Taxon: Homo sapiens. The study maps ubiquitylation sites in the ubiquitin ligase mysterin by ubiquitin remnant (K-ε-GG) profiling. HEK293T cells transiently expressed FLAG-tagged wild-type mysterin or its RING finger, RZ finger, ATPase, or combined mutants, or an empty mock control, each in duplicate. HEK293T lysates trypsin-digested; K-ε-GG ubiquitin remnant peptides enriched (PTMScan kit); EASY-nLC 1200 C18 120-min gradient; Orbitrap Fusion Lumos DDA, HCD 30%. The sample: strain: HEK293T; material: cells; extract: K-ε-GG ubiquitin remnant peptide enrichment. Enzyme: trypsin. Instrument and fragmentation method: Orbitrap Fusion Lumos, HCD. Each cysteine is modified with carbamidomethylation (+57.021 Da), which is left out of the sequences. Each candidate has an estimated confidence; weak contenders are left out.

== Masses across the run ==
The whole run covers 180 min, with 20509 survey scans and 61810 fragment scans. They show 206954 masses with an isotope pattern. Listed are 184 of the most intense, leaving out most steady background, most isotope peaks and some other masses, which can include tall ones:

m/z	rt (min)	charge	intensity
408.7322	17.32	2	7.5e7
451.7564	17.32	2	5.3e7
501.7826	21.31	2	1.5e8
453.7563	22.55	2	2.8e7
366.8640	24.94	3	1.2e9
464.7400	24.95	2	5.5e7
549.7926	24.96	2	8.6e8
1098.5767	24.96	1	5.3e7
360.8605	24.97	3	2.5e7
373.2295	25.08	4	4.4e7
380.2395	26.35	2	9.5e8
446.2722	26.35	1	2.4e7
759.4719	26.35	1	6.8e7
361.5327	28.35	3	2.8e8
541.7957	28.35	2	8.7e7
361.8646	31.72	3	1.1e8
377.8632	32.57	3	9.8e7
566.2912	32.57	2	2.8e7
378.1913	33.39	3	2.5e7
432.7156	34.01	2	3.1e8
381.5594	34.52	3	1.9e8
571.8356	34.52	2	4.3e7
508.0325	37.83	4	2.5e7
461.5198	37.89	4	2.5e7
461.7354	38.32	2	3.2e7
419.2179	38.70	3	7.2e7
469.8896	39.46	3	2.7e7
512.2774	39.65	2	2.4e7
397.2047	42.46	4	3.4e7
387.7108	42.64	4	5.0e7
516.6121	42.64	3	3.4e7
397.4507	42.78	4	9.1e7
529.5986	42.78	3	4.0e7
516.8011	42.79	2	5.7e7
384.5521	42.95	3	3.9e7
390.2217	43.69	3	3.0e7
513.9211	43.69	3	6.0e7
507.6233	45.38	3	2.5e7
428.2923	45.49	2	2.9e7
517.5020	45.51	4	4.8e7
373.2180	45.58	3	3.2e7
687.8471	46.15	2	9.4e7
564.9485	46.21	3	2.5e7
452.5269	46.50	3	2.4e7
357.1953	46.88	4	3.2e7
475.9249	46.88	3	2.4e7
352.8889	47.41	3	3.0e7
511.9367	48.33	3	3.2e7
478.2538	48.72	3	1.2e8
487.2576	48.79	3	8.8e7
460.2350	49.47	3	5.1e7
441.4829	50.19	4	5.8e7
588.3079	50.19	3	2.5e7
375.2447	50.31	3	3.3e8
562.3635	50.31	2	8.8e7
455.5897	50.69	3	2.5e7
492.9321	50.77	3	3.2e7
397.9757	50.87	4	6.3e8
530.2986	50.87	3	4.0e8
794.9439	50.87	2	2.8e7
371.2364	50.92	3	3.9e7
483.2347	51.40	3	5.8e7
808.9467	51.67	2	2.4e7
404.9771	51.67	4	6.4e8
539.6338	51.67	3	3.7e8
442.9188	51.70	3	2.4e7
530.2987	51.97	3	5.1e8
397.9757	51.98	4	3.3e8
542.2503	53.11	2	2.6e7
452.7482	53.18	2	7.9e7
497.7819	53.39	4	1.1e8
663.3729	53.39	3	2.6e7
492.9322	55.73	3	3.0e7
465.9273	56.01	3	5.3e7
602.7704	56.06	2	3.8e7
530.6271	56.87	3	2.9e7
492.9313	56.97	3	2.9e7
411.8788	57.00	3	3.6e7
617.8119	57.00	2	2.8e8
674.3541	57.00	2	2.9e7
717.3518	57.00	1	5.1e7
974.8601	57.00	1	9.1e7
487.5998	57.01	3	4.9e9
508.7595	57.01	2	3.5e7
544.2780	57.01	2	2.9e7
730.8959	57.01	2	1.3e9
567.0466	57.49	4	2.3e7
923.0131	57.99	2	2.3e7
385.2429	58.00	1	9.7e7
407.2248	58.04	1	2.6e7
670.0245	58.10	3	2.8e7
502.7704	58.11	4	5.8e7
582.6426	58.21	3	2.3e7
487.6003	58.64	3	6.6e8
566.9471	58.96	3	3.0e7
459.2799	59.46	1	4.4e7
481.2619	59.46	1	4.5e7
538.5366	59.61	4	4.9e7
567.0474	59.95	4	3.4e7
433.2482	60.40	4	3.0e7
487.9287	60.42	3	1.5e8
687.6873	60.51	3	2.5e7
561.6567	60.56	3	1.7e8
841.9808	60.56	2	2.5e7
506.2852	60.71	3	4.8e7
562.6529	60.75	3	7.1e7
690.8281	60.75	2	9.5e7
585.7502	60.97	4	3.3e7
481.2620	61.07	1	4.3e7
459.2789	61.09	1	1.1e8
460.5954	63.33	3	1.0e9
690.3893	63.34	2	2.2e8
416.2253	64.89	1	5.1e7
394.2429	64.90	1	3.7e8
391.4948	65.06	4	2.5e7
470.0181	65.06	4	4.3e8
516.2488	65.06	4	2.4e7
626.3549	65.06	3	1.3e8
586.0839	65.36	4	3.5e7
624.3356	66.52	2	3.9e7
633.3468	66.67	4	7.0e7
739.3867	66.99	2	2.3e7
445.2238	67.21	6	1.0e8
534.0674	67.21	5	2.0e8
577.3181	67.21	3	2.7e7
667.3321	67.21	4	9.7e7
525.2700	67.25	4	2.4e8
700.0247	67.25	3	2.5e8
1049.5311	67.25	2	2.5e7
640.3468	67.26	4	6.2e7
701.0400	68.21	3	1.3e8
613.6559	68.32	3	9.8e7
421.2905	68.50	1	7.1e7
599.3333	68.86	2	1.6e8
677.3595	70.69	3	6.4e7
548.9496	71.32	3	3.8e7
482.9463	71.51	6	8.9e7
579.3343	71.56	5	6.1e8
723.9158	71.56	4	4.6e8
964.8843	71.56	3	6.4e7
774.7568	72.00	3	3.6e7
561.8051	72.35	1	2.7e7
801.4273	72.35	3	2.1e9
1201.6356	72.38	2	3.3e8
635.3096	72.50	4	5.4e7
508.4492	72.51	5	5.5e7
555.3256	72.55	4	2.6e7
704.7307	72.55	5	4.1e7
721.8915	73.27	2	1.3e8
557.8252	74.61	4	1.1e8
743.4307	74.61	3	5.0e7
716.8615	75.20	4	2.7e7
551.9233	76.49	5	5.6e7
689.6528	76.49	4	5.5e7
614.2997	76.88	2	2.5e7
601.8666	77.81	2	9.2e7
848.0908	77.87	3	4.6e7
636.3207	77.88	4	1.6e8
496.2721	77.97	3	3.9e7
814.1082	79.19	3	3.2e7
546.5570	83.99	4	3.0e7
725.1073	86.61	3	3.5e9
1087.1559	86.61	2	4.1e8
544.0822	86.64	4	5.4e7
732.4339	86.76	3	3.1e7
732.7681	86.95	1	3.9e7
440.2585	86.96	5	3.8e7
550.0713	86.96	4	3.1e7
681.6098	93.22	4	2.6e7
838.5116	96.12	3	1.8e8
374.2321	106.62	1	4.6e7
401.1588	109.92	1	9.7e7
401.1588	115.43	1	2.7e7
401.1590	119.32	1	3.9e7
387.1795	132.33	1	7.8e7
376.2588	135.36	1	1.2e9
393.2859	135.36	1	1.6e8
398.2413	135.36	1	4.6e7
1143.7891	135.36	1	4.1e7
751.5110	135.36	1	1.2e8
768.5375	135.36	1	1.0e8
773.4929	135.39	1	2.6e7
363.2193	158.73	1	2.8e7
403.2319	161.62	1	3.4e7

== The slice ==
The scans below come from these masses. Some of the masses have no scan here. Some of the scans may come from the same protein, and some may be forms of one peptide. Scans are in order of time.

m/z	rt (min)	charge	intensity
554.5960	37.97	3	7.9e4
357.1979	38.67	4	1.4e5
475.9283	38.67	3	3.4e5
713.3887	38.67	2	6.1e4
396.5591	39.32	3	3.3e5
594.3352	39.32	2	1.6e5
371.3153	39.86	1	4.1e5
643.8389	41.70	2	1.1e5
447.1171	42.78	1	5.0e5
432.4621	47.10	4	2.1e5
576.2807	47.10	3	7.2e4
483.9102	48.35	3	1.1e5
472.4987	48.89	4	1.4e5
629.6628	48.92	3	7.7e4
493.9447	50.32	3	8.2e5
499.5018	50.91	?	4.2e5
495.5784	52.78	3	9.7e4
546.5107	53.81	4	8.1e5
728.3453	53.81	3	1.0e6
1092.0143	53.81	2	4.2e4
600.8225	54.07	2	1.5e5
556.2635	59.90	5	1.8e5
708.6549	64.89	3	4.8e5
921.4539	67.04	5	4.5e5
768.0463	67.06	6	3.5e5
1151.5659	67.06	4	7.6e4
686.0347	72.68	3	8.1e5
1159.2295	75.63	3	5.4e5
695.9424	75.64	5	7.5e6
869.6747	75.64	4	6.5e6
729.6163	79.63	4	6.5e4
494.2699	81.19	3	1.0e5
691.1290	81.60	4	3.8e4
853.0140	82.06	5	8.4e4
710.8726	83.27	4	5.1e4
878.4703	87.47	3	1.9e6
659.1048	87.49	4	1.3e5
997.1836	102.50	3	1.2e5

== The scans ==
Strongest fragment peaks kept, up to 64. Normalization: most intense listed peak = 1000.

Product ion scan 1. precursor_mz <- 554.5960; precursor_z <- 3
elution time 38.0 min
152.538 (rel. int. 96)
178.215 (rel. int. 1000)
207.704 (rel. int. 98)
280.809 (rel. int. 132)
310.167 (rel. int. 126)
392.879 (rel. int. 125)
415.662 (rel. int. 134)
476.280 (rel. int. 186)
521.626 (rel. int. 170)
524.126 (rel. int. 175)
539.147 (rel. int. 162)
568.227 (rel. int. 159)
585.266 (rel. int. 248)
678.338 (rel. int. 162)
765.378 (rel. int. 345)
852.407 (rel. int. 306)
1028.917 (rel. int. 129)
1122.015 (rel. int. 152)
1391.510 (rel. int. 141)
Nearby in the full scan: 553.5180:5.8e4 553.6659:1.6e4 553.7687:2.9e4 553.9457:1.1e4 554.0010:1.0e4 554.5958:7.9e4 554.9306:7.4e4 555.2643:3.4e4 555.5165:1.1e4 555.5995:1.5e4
Fragment assignments: {"765.378": "y7", "852.407": "y8", "476.280": "y4", "678.338": "y6", "568.227": "b5"}
Putative peptide: HDISDK[GG]SSSDTSIR, very likely, 90%

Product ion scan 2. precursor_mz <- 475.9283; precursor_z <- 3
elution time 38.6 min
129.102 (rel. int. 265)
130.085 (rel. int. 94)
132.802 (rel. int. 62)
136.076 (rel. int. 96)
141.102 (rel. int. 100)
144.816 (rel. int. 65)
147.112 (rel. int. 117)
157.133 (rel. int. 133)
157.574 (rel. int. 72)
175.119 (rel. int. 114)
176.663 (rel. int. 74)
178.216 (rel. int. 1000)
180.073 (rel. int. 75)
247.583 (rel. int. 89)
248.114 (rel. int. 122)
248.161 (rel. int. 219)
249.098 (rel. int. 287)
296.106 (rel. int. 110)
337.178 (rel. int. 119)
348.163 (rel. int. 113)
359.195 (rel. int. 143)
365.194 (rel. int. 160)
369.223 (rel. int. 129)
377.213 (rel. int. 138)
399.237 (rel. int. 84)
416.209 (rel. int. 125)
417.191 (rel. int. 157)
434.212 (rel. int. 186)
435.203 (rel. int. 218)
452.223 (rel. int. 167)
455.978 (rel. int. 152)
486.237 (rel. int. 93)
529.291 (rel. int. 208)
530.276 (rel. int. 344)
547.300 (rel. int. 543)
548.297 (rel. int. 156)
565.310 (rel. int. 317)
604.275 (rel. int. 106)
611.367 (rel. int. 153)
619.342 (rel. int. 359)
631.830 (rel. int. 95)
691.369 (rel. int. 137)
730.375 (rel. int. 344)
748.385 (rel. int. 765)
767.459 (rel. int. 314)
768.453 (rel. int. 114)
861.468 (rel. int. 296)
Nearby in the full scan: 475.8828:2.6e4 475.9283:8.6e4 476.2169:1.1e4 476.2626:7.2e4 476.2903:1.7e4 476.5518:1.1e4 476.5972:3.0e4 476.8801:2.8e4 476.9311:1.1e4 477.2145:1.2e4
Fragment assignments: {"748.385": "y5", "547.300": "b5-H2O", "619.342": "y4", "730.375": "y5-H2O", "565.310": "b5", "861.468": "y6", "249.098": "b2-NH3", "129.102": "y1-H2O", "248.161": "y2", "435.203": "b4-NH3", "434.212": "b4-H2O", "452.223": "b4", "365.194": "b3", "359.195": "y3-H2O", "248.114": "b2-H2O", "147.112": "y1", "130.085": "y1-NH3"}
Putative peptide: QHVSIIEK[GG]ETK, near certain, 99%

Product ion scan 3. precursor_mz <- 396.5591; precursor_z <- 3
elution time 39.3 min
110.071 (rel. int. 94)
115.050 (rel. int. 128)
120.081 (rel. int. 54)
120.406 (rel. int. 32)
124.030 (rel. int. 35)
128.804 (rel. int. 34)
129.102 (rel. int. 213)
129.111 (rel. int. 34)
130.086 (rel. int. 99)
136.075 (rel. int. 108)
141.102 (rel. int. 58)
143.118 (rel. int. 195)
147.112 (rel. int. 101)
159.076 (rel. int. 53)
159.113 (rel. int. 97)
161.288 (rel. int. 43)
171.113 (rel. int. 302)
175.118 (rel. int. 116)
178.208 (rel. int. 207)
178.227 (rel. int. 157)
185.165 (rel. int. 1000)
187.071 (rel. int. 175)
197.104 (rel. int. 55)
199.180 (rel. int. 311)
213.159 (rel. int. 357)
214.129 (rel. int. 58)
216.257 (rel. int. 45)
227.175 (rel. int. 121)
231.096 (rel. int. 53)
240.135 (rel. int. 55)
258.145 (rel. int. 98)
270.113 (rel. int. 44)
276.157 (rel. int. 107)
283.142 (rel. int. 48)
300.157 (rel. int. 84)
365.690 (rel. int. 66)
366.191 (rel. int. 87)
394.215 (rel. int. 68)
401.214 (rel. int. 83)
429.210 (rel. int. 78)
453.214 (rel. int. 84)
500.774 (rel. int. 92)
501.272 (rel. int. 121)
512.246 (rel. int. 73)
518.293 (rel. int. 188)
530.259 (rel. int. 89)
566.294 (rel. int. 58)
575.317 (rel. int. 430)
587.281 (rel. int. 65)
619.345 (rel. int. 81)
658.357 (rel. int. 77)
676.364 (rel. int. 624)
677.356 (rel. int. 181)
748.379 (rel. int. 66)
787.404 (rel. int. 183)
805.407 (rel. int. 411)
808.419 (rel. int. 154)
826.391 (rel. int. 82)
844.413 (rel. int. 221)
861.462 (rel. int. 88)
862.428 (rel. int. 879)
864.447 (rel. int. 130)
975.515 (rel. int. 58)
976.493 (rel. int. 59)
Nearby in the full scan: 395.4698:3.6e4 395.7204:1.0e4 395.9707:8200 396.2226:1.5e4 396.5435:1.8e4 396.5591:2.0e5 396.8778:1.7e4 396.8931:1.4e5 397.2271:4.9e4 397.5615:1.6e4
Fragment assignments: {"185.165": "a2", "862.428": "y7", "676.364": "y5", "575.317": "y4", "805.407": "y6", "213.159": "b2", "199.180": "internal LL-CO", "171.113": "internal LG", "844.413": "y7-H2O", "129.102": "y1-H2O", "143.118": "internal LG-CO", "518.293": "y3", "787.404": "y6-H2O", "187.071": "internal GE", "227.175": "internal LL", "501.272": "y3-NH3", "276.157": "y2", "147.112": "y1", "130.086": "y1-NH3", "258.145": "y2-H2O", "530.259": "internal ETGK[GG]", "300.157": "internal LGE", "401.214": "internal TGK[GG]", "429.210": "internal GK[GG]E", "658.357": "y5-H2O", "975.515": "y8", "159.076": "internal TG"}
Putative peptide: VLLGETGK[GG]EK, near certain, 99%

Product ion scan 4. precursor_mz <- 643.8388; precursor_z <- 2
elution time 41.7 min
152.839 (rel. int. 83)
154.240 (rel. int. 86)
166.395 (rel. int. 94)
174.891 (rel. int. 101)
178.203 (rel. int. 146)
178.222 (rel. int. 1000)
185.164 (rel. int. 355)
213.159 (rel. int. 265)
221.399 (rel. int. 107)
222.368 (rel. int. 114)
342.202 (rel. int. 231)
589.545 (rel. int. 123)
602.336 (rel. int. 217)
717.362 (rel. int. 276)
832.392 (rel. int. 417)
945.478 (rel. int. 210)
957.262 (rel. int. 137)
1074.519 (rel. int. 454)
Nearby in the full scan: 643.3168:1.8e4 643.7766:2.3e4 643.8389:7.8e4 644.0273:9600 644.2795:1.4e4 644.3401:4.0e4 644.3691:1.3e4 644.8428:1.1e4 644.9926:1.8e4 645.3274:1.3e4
Fragment assignments: {"1074.519": "y9", "185.164": "a2", "213.159": "b2", "342.202": "b3", "945.478": "y8"}
Putative peptide: LVEEQNAEKAR, toss-up, 60%

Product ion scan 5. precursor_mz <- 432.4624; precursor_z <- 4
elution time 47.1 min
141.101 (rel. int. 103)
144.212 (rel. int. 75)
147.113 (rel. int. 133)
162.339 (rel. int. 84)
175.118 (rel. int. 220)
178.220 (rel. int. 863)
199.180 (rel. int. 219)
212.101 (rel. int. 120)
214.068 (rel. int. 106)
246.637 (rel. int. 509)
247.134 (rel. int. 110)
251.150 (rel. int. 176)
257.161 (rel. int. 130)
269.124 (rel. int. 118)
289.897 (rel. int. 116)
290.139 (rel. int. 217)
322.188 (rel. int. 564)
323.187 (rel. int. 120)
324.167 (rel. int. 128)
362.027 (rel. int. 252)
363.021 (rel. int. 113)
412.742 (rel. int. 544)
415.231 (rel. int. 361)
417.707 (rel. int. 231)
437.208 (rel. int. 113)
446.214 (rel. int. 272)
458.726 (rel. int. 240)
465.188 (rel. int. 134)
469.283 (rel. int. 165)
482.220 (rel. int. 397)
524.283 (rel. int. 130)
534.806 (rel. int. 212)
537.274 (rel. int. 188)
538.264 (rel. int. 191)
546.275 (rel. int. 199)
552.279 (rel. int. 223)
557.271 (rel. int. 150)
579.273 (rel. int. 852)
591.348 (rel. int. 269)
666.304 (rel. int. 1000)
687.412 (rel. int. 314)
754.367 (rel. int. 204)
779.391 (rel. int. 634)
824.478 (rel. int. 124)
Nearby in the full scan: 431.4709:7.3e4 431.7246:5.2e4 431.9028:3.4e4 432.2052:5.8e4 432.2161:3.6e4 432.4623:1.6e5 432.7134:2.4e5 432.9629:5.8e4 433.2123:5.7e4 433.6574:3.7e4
Fragment assignments: {"666.304": "y5", "579.273": "y4", "779.391": "y6", "322.188": "y2", "482.220": "y3", "458.726": "y7++", "175.118": "y1", "290.139": "y4++", "465.188": "y3-NH3", "324.167": "internal SVH"}
Putative peptide: HK[GG]NMSVHLSPCFR, near certain, 99%

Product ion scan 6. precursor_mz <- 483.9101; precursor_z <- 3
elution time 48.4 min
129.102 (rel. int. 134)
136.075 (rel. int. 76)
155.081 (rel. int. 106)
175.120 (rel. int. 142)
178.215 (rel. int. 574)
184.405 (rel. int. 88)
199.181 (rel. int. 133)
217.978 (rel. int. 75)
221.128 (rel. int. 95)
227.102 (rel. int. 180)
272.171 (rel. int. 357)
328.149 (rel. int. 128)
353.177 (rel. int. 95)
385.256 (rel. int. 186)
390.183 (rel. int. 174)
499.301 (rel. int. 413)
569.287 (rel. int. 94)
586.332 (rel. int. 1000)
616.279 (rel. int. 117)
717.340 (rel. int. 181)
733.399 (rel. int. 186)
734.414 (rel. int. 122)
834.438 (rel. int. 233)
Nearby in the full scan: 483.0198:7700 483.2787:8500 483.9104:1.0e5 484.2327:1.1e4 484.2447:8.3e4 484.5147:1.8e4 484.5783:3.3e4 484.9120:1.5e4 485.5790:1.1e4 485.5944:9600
Fragment assignments: {"586.332": "y5", "499.301": "y4", "272.171": "y2", "834.438": "y7", "385.256": "y3", "733.399": "y6", "227.102": "internal PE", "390.183": "b2", "175.120": "y1", "328.149": "internal PET", "616.279": "b4"}
Putative peptide: K[GG]M[Oxidation]PETFSNLPR, near certain, 99%

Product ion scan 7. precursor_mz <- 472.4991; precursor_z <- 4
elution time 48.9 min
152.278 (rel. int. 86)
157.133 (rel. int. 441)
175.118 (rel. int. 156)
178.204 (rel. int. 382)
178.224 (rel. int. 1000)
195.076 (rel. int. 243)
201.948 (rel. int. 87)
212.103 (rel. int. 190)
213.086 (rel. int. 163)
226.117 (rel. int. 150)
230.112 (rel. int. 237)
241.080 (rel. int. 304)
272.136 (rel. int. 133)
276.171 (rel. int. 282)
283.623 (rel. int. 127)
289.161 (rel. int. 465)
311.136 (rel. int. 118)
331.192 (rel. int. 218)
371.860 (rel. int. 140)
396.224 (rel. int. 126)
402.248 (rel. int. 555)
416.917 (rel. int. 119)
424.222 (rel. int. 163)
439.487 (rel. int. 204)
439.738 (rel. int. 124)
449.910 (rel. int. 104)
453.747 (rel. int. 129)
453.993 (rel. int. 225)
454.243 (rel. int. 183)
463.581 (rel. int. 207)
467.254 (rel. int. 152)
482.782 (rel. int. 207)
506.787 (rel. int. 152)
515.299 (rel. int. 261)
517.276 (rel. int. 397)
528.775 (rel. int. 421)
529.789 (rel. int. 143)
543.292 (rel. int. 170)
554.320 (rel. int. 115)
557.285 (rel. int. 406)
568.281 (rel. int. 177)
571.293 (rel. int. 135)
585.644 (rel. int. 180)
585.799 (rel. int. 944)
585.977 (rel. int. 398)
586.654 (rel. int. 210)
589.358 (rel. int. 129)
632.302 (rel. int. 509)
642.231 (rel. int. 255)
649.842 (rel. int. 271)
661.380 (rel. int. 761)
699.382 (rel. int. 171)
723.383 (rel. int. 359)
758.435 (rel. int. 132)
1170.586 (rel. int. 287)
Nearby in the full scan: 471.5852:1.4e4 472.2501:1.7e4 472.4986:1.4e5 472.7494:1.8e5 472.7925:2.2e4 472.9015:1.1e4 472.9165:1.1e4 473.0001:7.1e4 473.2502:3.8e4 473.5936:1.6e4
Fragment assignments: {"585.799": "y9++", "402.248": "y3", "632.302": "y5", "289.161": "y2", "517.276": "y4", "723.383": "y11++", "241.080": "b2-NH3", "1170.586": "y9", "649.842": "y10++", "230.112": "a2", "699.382": "b6-H2O", "424.222": "b4-H2O", "175.118": "y1", "571.293": "b5-H2O", "272.136": "y2-NH3", "311.136": "b3-H2O"}
Putative peptide: QEALFKPQAK[GG]DDINR, likely, 70% / QEALFK[GG]PQAKDDINR, long shot, 25%
Positional isomers that this scan does not fully resolve.

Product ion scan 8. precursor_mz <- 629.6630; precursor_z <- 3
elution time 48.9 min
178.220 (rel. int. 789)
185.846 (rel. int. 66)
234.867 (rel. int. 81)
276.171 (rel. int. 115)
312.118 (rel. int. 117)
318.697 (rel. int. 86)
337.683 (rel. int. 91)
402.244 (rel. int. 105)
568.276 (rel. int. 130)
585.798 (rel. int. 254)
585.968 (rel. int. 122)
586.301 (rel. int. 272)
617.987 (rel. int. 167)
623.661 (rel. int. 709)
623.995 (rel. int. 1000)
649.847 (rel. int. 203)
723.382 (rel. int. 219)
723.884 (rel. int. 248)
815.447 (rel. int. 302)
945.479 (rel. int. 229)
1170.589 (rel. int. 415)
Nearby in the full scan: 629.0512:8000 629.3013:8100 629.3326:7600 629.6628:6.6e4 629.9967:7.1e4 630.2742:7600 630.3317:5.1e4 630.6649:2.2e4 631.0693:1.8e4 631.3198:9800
Fragment assignments: {"623.995": "p-NH3+++", "623.661": "p-H2O+++", "1170.589": "y9", "815.447": "y13++", "586.301": "y9++ iso1", "585.798": "y9++", "723.884": "y11++ iso1", "945.479": "y7", "723.382": "y11++", "649.847": "y10++", "312.118": "b3-NH3", "276.171": "internal FK", "402.244": "y3"}
Putative peptide: QEALFKPQAK[GG]DDINR, very likely, 90%

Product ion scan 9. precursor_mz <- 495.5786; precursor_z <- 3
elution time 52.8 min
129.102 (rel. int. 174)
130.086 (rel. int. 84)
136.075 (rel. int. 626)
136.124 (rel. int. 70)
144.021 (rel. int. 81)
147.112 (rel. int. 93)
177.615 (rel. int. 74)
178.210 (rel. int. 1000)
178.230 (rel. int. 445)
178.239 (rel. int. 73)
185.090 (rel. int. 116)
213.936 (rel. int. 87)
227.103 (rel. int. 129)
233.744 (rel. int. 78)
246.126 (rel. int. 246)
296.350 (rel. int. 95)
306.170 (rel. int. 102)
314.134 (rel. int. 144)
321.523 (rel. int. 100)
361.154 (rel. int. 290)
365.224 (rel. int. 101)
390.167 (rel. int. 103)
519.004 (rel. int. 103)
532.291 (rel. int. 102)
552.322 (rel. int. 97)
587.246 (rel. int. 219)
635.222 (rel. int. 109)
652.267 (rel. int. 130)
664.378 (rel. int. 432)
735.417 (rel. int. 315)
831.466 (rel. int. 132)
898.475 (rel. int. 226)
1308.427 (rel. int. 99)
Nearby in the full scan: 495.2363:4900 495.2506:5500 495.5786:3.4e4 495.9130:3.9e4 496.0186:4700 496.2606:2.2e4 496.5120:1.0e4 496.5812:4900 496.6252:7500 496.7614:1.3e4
Fragment assignments: {"136.075": "Imm-Y", "664.378": "y5", "735.417": "y6", "361.154": "b3", "246.126": "a2", "898.475": "y7", "587.246": "b5", "129.102": "y1-H2O", "314.134": "internal SPE", "227.103": "internal PE", "185.090": "internal SP", "390.167": "internal PEY", "365.224": "y3", "147.112": "y1", "130.086": "y1-NH3"}
Putative peptide: CLSPEYAGK[GG]AFK, near certain, 99%

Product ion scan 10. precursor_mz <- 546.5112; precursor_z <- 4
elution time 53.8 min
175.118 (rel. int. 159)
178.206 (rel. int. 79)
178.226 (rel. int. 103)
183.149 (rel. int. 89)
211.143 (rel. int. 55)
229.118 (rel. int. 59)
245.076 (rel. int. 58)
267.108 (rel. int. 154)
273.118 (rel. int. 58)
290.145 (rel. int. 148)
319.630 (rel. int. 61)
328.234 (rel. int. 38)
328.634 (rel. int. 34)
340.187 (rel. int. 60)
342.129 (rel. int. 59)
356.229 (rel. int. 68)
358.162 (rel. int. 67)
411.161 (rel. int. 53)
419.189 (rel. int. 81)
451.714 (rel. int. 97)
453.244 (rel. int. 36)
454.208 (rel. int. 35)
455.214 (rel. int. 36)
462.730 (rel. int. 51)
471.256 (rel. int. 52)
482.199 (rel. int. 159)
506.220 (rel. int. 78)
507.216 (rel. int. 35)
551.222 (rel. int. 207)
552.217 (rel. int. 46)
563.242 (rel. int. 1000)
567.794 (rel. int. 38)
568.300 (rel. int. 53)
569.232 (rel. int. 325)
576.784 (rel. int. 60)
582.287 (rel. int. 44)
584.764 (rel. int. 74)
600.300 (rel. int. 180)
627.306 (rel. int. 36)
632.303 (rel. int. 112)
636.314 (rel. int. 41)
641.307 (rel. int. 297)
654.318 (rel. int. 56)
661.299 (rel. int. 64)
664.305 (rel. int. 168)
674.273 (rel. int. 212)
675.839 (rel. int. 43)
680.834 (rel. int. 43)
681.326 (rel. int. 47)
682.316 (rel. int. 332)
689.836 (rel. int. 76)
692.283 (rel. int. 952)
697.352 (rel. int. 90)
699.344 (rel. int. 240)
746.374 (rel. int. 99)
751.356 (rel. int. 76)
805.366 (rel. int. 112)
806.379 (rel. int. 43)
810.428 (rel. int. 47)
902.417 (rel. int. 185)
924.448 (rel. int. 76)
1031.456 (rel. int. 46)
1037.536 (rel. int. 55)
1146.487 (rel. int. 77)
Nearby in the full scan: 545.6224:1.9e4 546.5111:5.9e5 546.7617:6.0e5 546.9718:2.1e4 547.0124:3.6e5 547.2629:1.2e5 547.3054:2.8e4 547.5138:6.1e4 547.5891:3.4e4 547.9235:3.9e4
Fragment assignments: {"563.242": "y5", "692.283": "y6", "682.316": "b7", "569.232": "b6", "641.307": "b11++", "674.273": "y6-H2O", "551.222": "b6-H2O", "902.417": "y8", "600.300": "internal K[GG]IDE", "664.305": "b7-H2O", "482.199": "b5", "175.118": "y1", "267.108": "b2", "290.145": "y2", "805.366": "y7", "632.303": "b11-H2O++", "746.374": "b13++", "451.714": "y8++", "183.149": "internal PL-CO", "419.189": "y3", "506.220": "y4", "1146.487": "y10", "751.356": "y12++", "689.836": "b12++", "924.448": "b8", "356.229": "internal IK[GG]", "358.162": "internal IDE", "576.784": "b10++", "340.187": "internal EPL", "229.118": "internal ID", "342.129": "internal DEP", "273.118": "y2-NH3", "245.076": "internal DE", "654.318": "a7", "211.143": "internal PL", "1037.536": "b9", "411.161": "b4", "471.256": "internal K[GG]ID", "462.730": "b8++", "1031.456": "y9", "680.834": "b12-H2O++", "328.234": "internal IK[GG]-CO", "455.214": "internal IDEP"}
Putative peptide: HESGASIK[GG]IDEPLEGSEDR, near certain, 99%

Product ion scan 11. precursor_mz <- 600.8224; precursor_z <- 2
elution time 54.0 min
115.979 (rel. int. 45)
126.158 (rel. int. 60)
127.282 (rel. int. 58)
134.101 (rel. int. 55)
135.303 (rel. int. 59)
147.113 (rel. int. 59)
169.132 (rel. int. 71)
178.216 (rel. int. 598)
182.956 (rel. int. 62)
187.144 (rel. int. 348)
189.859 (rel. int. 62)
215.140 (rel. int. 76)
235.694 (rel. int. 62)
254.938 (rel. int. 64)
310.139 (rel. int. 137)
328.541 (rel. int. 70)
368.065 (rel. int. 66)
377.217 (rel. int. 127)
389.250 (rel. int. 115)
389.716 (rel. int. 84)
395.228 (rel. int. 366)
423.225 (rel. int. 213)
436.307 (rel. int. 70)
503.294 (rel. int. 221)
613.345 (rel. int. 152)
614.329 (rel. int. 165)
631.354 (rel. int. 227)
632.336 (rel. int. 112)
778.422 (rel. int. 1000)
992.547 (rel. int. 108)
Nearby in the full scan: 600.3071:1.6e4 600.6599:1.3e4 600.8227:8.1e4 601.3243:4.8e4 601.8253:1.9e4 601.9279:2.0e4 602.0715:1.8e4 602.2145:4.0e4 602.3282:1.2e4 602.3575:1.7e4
Fragment assignments: {"778.422": "y5", "395.228": "a4", "187.144": "internal TI-CO", "631.354": "y4", "503.294": "y3", "423.225": "b4", "614.329": "y4-NH3", "613.345": "y4-H2O", "310.139": "b3", "389.250": "y2", "992.547": "y7", "389.716": "y5++", "215.140": "internal TI", "147.113": "y1"}
Putative peptide: [Gln->pyro-Glu]-QPTIFQNK[GG]K, very likely, 95%

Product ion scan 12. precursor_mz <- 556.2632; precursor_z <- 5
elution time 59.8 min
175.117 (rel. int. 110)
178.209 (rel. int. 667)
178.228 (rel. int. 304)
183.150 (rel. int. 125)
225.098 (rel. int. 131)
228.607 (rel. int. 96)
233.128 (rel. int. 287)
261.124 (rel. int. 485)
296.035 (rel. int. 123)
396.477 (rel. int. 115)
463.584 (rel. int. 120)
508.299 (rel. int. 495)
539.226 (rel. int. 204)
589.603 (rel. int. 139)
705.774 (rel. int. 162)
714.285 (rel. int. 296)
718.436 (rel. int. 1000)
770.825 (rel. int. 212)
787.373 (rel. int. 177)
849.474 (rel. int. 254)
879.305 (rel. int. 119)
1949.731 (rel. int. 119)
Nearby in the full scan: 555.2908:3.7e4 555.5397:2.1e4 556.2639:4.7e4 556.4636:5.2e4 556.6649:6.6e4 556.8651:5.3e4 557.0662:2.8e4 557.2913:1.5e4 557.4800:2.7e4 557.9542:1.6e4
Fragment assignments: {"718.436": "y6", "508.299": "y4", "261.124": "internal PY", "714.285": "b11++", "233.128": "internal PY-CO", "849.474": "y7", "770.825": "b12++", "539.226": "b5", "705.774": "b11-NH3++", "225.098": "b2", "175.117": "y1"}
Putative peptide: SHNEACQENK[GG]DLQPYMPIPHVR, very likely, 90%

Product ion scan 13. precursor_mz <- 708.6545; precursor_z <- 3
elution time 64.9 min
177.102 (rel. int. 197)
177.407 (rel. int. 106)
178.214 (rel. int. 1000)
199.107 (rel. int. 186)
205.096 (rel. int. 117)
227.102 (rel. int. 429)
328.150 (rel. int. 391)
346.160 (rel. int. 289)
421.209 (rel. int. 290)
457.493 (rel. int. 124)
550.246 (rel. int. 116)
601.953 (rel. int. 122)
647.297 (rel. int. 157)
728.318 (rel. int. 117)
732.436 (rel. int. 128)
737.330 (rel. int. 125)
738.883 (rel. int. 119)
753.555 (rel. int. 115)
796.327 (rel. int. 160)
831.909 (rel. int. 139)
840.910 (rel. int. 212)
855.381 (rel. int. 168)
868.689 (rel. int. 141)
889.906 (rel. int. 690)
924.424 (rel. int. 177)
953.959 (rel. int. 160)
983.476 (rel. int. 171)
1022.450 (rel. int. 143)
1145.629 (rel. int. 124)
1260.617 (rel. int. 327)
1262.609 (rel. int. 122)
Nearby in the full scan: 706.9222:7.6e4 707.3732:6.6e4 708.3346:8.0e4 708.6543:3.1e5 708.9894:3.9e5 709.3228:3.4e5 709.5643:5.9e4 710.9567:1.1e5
Fragment assignments: no assignments
Putative peptide: unassigned

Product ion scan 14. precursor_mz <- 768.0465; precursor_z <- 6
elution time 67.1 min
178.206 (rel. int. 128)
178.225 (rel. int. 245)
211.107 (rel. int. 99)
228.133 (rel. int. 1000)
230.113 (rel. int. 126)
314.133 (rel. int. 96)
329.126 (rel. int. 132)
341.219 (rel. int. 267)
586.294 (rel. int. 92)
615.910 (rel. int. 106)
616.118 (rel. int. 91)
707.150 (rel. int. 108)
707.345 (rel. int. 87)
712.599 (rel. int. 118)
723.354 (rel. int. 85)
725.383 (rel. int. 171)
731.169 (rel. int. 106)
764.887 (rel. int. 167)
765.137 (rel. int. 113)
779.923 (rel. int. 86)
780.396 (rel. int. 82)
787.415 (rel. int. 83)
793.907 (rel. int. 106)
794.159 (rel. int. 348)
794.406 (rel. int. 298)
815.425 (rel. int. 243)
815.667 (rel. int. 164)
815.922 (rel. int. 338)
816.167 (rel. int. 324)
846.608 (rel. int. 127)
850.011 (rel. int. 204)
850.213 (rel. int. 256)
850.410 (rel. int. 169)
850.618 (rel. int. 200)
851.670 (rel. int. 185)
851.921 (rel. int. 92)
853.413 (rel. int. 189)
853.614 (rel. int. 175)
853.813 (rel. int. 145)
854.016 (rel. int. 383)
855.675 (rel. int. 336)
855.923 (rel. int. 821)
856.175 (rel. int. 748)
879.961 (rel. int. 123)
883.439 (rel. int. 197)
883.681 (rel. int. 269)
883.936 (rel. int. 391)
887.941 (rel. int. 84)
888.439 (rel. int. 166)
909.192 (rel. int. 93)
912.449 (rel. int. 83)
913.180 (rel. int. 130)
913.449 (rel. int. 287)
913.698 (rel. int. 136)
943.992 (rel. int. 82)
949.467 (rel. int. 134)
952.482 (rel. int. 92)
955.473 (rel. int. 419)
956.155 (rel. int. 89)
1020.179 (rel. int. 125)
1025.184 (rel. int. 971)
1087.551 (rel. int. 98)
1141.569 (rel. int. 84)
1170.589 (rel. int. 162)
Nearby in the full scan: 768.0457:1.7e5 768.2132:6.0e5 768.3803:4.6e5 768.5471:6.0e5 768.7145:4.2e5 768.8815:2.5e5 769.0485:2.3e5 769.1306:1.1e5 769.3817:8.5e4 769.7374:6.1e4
Fragment assignments: {"228.133": "b2", "1025.184": "y25+++", "955.473": "b9", "341.219": "b3", "725.383": "b7", "1170.589": "y9", "879.961": "y14++", "211.107": "b2-NH3", "314.133": "internal PDT", "779.923": "y12++", "912.449": "y22+++", "943.992": "y15++"}
Putative peptide: LNIPDTATETQCSVPIQCTDKTDKQEALFKPQAK[GG]DDINR, very likely, 85% / LNIPDTATETQCSVPIQCTDKTDKQEALFK[GG]PQAKDDINR, long shot, 5%
Positional isomers that this scan does not fully resolve.

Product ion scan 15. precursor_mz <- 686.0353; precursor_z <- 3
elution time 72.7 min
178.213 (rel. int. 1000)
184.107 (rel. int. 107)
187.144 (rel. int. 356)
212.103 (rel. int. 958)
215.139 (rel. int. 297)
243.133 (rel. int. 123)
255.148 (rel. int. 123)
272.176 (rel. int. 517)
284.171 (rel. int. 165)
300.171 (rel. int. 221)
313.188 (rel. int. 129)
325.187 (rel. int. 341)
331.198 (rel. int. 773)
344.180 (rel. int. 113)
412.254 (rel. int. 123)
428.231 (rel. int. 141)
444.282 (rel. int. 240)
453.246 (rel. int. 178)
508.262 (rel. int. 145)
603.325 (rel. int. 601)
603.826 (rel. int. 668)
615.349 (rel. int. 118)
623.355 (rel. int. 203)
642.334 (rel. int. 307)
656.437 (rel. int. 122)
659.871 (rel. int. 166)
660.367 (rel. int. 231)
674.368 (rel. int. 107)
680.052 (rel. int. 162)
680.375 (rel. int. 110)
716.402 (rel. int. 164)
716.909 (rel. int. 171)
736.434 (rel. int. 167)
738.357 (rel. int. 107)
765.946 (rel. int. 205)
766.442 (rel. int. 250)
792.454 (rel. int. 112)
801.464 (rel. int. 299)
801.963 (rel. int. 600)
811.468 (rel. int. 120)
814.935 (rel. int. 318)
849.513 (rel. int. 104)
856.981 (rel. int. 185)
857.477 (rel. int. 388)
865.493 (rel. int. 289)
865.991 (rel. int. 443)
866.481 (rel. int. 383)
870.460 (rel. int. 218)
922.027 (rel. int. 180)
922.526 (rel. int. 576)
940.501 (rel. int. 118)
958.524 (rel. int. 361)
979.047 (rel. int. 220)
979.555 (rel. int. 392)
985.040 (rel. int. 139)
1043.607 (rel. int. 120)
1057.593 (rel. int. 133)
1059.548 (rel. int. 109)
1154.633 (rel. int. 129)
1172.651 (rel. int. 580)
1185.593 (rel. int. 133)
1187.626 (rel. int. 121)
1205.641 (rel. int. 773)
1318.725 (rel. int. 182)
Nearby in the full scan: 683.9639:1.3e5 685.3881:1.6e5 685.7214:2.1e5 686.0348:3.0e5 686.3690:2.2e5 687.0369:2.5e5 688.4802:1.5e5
Fragment assignments: {"331.198": "y3", "272.176": "y5++", "814.935": "y14++", "444.282": "y4", "300.171": "b2", "870.460": "y15-NH3++", "508.262": "b4-NH3", "428.231": "b3", "313.188": "y3-H2O", "656.437": "y6"}
Putative peptide: WIQPSASCDK[GG]ILVIPSK, very likely, 90%

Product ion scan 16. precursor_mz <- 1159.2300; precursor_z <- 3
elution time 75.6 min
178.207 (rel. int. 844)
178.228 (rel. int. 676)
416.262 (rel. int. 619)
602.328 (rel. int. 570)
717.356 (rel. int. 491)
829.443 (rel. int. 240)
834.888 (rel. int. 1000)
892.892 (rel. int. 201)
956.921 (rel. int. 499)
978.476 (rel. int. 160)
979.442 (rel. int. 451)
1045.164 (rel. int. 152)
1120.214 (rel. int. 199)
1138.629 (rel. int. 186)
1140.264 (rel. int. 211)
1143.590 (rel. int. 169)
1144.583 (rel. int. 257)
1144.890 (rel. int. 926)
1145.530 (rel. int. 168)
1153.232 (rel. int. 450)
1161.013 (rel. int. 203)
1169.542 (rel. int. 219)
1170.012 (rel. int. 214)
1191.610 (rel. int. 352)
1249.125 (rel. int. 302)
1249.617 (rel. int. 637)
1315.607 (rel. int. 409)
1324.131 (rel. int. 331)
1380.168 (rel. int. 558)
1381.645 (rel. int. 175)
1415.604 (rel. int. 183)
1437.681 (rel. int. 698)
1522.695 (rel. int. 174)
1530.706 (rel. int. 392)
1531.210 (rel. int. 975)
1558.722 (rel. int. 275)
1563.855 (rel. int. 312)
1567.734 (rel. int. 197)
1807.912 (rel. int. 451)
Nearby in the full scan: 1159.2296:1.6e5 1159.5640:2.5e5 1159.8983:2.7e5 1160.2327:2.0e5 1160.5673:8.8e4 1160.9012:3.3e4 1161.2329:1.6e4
Fragment assignments: {"834.888": "y14++", "1531.210": "y27++", "1437.681": "b25++", "1249.617": "b22++ iso1", "416.262": "y3", "602.328": "y5", "1380.168": "b24++", "956.921": "y16++", "717.356": "y6", "979.442": "y8", "1807.912": "b16", "1153.232": "p-H2O+++", "1315.607": "y23-NH3++", "1530.706": "b27++", "1191.610": "b21++", "1324.131": "y23++", "1563.855": "b14", "1249.125": "b22++", "829.443": "b7", "1161.013": "y20-NH3++"}
Putative peptide: TK[GG]AEATIPLVPGRDEDFVGRDDFDDADQLR, very likely, 90%

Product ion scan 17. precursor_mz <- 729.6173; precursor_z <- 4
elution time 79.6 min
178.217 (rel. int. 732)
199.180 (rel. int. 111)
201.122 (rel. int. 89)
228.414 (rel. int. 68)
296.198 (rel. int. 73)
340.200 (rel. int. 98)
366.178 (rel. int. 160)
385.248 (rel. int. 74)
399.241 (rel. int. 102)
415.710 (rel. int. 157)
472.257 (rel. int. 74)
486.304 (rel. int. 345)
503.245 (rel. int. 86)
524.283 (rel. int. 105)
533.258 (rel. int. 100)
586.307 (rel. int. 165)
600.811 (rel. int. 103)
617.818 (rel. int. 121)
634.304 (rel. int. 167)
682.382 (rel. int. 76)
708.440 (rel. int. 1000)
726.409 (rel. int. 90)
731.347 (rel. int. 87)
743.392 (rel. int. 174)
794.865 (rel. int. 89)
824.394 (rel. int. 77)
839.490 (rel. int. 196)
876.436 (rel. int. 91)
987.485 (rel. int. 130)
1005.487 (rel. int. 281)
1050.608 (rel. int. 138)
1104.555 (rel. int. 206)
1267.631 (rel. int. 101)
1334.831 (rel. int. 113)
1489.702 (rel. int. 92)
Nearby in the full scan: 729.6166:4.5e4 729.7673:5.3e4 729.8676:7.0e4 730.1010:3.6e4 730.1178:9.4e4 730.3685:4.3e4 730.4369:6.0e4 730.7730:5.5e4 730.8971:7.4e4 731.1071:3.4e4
Fragment assignments: {"1005.487": "y8", "1104.555": "y9", "743.392": "b14++", "634.304": "y6", "586.307": "b10++", "366.178": "b3", "415.710": "b7++", "987.485": "y8-H2O", "1267.631": "y10", "533.258": "y5", "876.436": "y7", "794.865": "y13++", "201.122": "y2-NH3", "731.347": "b6", "503.245": "y8++", "472.257": "b8++"}
Putative peptide: LHDVEHVLIDVGTGYYVEK[GG]TAEDAK, near certain, 99%

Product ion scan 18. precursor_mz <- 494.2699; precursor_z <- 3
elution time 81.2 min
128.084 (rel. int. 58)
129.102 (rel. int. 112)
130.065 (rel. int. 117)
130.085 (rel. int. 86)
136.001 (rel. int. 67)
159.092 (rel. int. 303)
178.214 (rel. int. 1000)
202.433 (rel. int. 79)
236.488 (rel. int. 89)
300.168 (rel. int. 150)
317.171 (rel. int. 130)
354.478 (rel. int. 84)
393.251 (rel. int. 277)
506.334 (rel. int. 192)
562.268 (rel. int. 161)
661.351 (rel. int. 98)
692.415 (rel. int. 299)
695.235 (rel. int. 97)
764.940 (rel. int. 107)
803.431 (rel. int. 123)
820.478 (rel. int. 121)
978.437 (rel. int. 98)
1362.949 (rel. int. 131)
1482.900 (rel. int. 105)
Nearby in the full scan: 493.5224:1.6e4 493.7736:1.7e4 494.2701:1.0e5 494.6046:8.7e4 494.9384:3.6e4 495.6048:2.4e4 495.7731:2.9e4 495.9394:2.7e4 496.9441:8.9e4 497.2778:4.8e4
Fragment assignments: {"159.092": "Imm-W", "692.415": "y5", "393.251": "y3", "506.334": "y4", "562.268": "b4", "300.168": "b2", "820.478": "y6", "129.102": "y1-H2O", "130.085": "y1-NH3"}
Putative peptide: GK[GG]FDVQWIFVK, near certain, 99%

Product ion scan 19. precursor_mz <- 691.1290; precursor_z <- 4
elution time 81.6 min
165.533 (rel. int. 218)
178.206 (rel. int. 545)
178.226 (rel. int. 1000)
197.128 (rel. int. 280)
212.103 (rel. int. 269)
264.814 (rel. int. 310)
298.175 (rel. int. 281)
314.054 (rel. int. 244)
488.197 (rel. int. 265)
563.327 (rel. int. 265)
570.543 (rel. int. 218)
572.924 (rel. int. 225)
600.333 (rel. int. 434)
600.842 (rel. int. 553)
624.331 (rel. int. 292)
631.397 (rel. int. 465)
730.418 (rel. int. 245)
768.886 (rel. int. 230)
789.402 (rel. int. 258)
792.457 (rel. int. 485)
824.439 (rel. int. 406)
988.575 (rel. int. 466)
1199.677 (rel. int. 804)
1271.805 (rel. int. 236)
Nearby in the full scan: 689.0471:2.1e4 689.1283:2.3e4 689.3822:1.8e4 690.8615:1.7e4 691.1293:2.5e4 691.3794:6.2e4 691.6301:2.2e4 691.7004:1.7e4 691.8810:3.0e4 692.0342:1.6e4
Fragment assignments: {"1199.677": "y10", "792.457": "y6", "988.575": "y8", "600.333": "y10++", "824.439": "y14++", "298.175": "b3-H2O", "197.128": "b2-H2O"}
Putative peptide: LTTPVFGK[GG]GVAYDVPNPVFLEQKK, toss-up, 60%

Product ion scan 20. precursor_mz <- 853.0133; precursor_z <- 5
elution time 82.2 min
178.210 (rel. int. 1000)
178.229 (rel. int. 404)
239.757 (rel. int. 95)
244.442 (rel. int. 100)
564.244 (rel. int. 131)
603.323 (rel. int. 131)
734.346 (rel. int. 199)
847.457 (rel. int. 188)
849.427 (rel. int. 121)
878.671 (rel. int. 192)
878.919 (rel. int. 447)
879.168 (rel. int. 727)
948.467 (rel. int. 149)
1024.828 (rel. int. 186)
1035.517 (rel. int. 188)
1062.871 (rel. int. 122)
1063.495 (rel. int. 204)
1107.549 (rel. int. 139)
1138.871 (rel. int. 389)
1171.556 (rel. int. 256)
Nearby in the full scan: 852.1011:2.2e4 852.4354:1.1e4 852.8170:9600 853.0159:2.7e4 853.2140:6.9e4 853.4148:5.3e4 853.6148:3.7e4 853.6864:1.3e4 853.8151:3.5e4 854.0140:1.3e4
Fragment assignments: {"1138.871": "y31+++", "734.346": "y6", "847.457": "b6", "564.244": "y4", "603.323": "b4"}
Putative peptide: FNVK[GG]FPPMDNDSTFLHSTPERPGILSPATSEAVCQEK, toss-up, 60%

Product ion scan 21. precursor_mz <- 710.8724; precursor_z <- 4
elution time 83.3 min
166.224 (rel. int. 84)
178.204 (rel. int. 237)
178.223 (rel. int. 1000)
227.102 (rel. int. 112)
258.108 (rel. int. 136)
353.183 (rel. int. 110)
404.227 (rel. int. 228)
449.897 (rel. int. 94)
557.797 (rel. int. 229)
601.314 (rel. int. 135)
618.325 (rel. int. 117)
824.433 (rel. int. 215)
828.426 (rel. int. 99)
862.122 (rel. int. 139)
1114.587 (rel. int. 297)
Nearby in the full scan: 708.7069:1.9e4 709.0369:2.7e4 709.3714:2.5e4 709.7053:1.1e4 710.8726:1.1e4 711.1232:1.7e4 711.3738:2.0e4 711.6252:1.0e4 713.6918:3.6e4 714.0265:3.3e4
Fragment assignments: {"1114.587": "y9", "557.797": "y9++", "404.227": "y4", "258.108": "b2", "601.314": "y10++", "618.325": "y21++++", "353.183": "b3-H2O"}
Putative peptide: QEIPEDFLDKPTLLSPEELK[GG]AASR, toss-up, 60%

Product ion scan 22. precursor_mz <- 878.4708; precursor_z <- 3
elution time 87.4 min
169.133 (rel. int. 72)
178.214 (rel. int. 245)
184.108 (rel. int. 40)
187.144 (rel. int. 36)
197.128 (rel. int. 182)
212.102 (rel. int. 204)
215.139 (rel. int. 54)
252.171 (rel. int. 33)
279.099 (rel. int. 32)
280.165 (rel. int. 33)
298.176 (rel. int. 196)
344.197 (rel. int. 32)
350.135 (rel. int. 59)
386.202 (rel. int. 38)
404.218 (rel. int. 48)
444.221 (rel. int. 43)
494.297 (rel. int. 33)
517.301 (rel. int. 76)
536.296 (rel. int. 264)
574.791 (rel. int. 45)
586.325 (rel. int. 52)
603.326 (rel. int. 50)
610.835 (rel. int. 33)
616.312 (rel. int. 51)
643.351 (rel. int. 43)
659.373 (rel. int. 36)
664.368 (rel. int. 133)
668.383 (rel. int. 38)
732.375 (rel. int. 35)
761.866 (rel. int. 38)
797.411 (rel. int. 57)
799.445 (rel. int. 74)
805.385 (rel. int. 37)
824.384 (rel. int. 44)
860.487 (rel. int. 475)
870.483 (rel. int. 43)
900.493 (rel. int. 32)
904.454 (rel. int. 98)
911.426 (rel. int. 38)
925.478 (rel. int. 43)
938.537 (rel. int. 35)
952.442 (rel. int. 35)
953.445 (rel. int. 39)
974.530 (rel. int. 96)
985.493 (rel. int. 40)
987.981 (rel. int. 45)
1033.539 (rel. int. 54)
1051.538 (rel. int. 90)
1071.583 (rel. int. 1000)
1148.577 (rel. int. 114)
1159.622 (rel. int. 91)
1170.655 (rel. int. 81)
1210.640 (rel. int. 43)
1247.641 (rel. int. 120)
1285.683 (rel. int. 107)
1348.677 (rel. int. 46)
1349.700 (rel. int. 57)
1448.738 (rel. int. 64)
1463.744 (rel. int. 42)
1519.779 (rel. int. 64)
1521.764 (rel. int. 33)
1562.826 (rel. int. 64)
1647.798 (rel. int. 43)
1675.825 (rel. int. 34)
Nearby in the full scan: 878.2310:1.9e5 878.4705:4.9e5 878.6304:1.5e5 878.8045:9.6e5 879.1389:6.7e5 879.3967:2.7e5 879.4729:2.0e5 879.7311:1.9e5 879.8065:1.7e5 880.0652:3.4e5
Fragment assignments: {"1071.583": "y9", "860.487": "y7", "536.296": "y9++", "212.102": "internal PN", "298.176": "b3-H2O", "197.128": "b2-H2O", "664.368": "y5", "1285.683": "y11", "974.530": "y8", "1159.622": "y20++", "1170.655": "y10", "517.301": "y4", "1519.779": "y13", "1448.738": "y12", "1562.826": "b14", "350.135": "internal AYD", "215.139": "b2", "586.325": "internal PVFLE", "404.218": "y3", "643.351": "y11++", "1463.744": "b13", "184.108": "internal PN-CO", "386.202": "y3-H2O", "659.373": "b6", "187.144": "a2", "732.375": "b13++", "494.297": "b5-H2O", "279.099": "internal YD", "344.197": "internal PVF"}
Putative peptide: LTTPVFGK[GG]GVAYDVPNPVFLEQK, near certain, 99%

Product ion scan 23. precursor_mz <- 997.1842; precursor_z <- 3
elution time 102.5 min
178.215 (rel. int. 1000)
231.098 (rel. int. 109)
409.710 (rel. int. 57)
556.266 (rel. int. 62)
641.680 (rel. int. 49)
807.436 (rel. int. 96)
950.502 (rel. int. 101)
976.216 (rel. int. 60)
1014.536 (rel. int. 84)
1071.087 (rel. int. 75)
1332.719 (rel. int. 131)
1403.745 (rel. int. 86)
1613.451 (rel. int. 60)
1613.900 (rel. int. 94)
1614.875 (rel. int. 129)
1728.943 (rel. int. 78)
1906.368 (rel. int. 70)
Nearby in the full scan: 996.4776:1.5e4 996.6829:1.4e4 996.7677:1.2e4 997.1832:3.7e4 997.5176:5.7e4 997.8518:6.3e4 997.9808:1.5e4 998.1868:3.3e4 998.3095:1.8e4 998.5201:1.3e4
Fragment assignments: {"1332.719": "y11", "231.098": "b2", "807.436": "y14++", "1613.900": "y14", "1403.745": "y12", "1728.943": "y15", "556.266": "b5-H2O"}
Putative peptide: TEETLFEIQGIDPIASAIQNLK[GG]TTDK, toss-up, 60%

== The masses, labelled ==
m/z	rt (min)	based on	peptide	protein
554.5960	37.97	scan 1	HDISDK[GG]SSSDTSIR	KIF14
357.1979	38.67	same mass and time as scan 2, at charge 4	QHVSIIEK[GG]ETK	CYP51A1
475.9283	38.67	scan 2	QHVSIIEK[GG]ETK	CYP51A1
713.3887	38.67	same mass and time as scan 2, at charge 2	QHVSIIEK[GG]ETK	CYP51A1
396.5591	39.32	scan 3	VLLGETGK[GG]EK	RPS11
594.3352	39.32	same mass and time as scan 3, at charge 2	VLLGETGK[GG]EK	RPS11
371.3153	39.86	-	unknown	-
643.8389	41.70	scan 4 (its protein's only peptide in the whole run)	LVEEQNAEKAR (uncertain)	DNAJC21, if the peptide is right (rests on one peptide)
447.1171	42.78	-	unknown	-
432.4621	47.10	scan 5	HK[GG]NMSVHLSPCFR	RPS11
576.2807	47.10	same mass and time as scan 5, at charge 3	HK[GG]NMSVHLSPCFR	RPS11
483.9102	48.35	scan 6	K[GG]M[Oxidation]PETFSNLPR	NDFIP1
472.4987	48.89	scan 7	QEALFKPQAK[GG]DDINR (site uncertain)	TANK
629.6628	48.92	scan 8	QEALFKPQAK[GG]DDINR	TANK
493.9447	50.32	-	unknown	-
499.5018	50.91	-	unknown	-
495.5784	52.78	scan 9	CLSPEYAGK[GG]AFK	LEMD3
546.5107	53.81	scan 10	HESGASIK[GG]IDEPLEGSEDR	HNRNPK
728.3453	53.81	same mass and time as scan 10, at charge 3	HESGASIK[GG]IDEPLEGSEDR	HNRNPK
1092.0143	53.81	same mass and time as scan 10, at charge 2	HESGASIK[GG]IDEPLEGSEDR	HNRNPK
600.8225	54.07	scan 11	[Gln->pyro-Glu]-QPTIFQNK[GG]K	RPS11
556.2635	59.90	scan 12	SHNEACQENK[GG]DLQPYMPIPHVR	LEMD3
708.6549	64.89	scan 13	unknown	-
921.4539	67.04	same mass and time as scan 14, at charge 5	LNIPDTATETQCSVPIQCTDKTDKQEALFKPQAK[GG]DDINR (site uncertain)	TANK
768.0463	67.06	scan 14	LNIPDTATETQCSVPIQCTDKTDKQEALFKPQAK[GG]DDINR (site uncertain)	TANK
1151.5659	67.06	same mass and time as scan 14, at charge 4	LNIPDTATETQCSVPIQCTDKTDKQEALFKPQAK[GG]DDINR (site uncertain)	TANK
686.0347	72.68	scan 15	WIQPSASCDK[GG]ILVIPSK	LEMD3
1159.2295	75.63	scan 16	TK[GG]AEATIPLVPGRDEDFVGRDDFDDADQLR	NDFIP1
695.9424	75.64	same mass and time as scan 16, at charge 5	TK[GG]AEATIPLVPGRDEDFVGRDDFDDADQLR	NDFIP1
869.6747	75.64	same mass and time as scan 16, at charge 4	TK[GG]AEATIPLVPGRDEDFVGRDDFDDADQLR	NDFIP1
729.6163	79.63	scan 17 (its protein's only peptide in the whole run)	LHDVEHVLIDVGTGYYVEK[GG]TAEDAK	PFDN5 (rests on one peptide)
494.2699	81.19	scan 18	GK[GG]FDVQWIFVK	YTHDF1
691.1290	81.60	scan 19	LTTPVFGK[GG]GVAYDVPNPVFLEQKK (uncertain)	CYP51A1, if the peptide is right
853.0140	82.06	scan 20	FNVK[GG]FPPMDNDSTFLHSTPERPGILSPATSEAVCQEK (uncertain)	TANK, if the peptide is right
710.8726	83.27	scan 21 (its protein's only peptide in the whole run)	QEIPEDFLDKPTLLSPEELK[GG]AASR (uncertain)	RNF146, if the peptide is right (rests on one peptide)
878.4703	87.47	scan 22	LTTPVFGK[GG]GVAYDVPNPVFLEQK	CYP51A1
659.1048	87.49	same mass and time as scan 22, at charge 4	LTTPVFGK[GG]GVAYDVPNPVFLEQK	CYP51A1
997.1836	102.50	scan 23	TEETLFEIQGIDPIASAIQNLK[GG]TTDK (uncertain)	TANK, if the peptide is right

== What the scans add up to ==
- Scans 2 and 22: 2 peptides of Lanosterol 14-alpha demethylase (CYP51A1, Q16850). These scans cover residues 140-162 and 176-186 of its 509 residues. Scan 19 may belong here too.
- Scans 3, 5 and 11: 3 peptides of Small ribosomal subunit protein uS17 (RPS11, P62280). These scans cover residues 13-21, 23-32 and 106-118 of its 158 residues.
- Scans 6 and 16: 2 peptides of NEDD4 family-interacting protein 1 (NDFIP1, Q9BT67). These scans cover residues 82-111 and 204-214 of its 221 residues.
- Scans 7, 8 and 14: 2 peptides of TRAF family member-associated NF-kappa-B activator (TANK, Q92844). These scans cover residues 166-204 of its 425 residues. Scans 20 and 23 may belong here too.
- Scans 9, 12 and 15: 3 peptides of Inner nuclear membrane protein Man1 (LEMD3, Q9Y2U8). These scans cover residues 679-700, 747-763 and 838-849 of its 911 residues.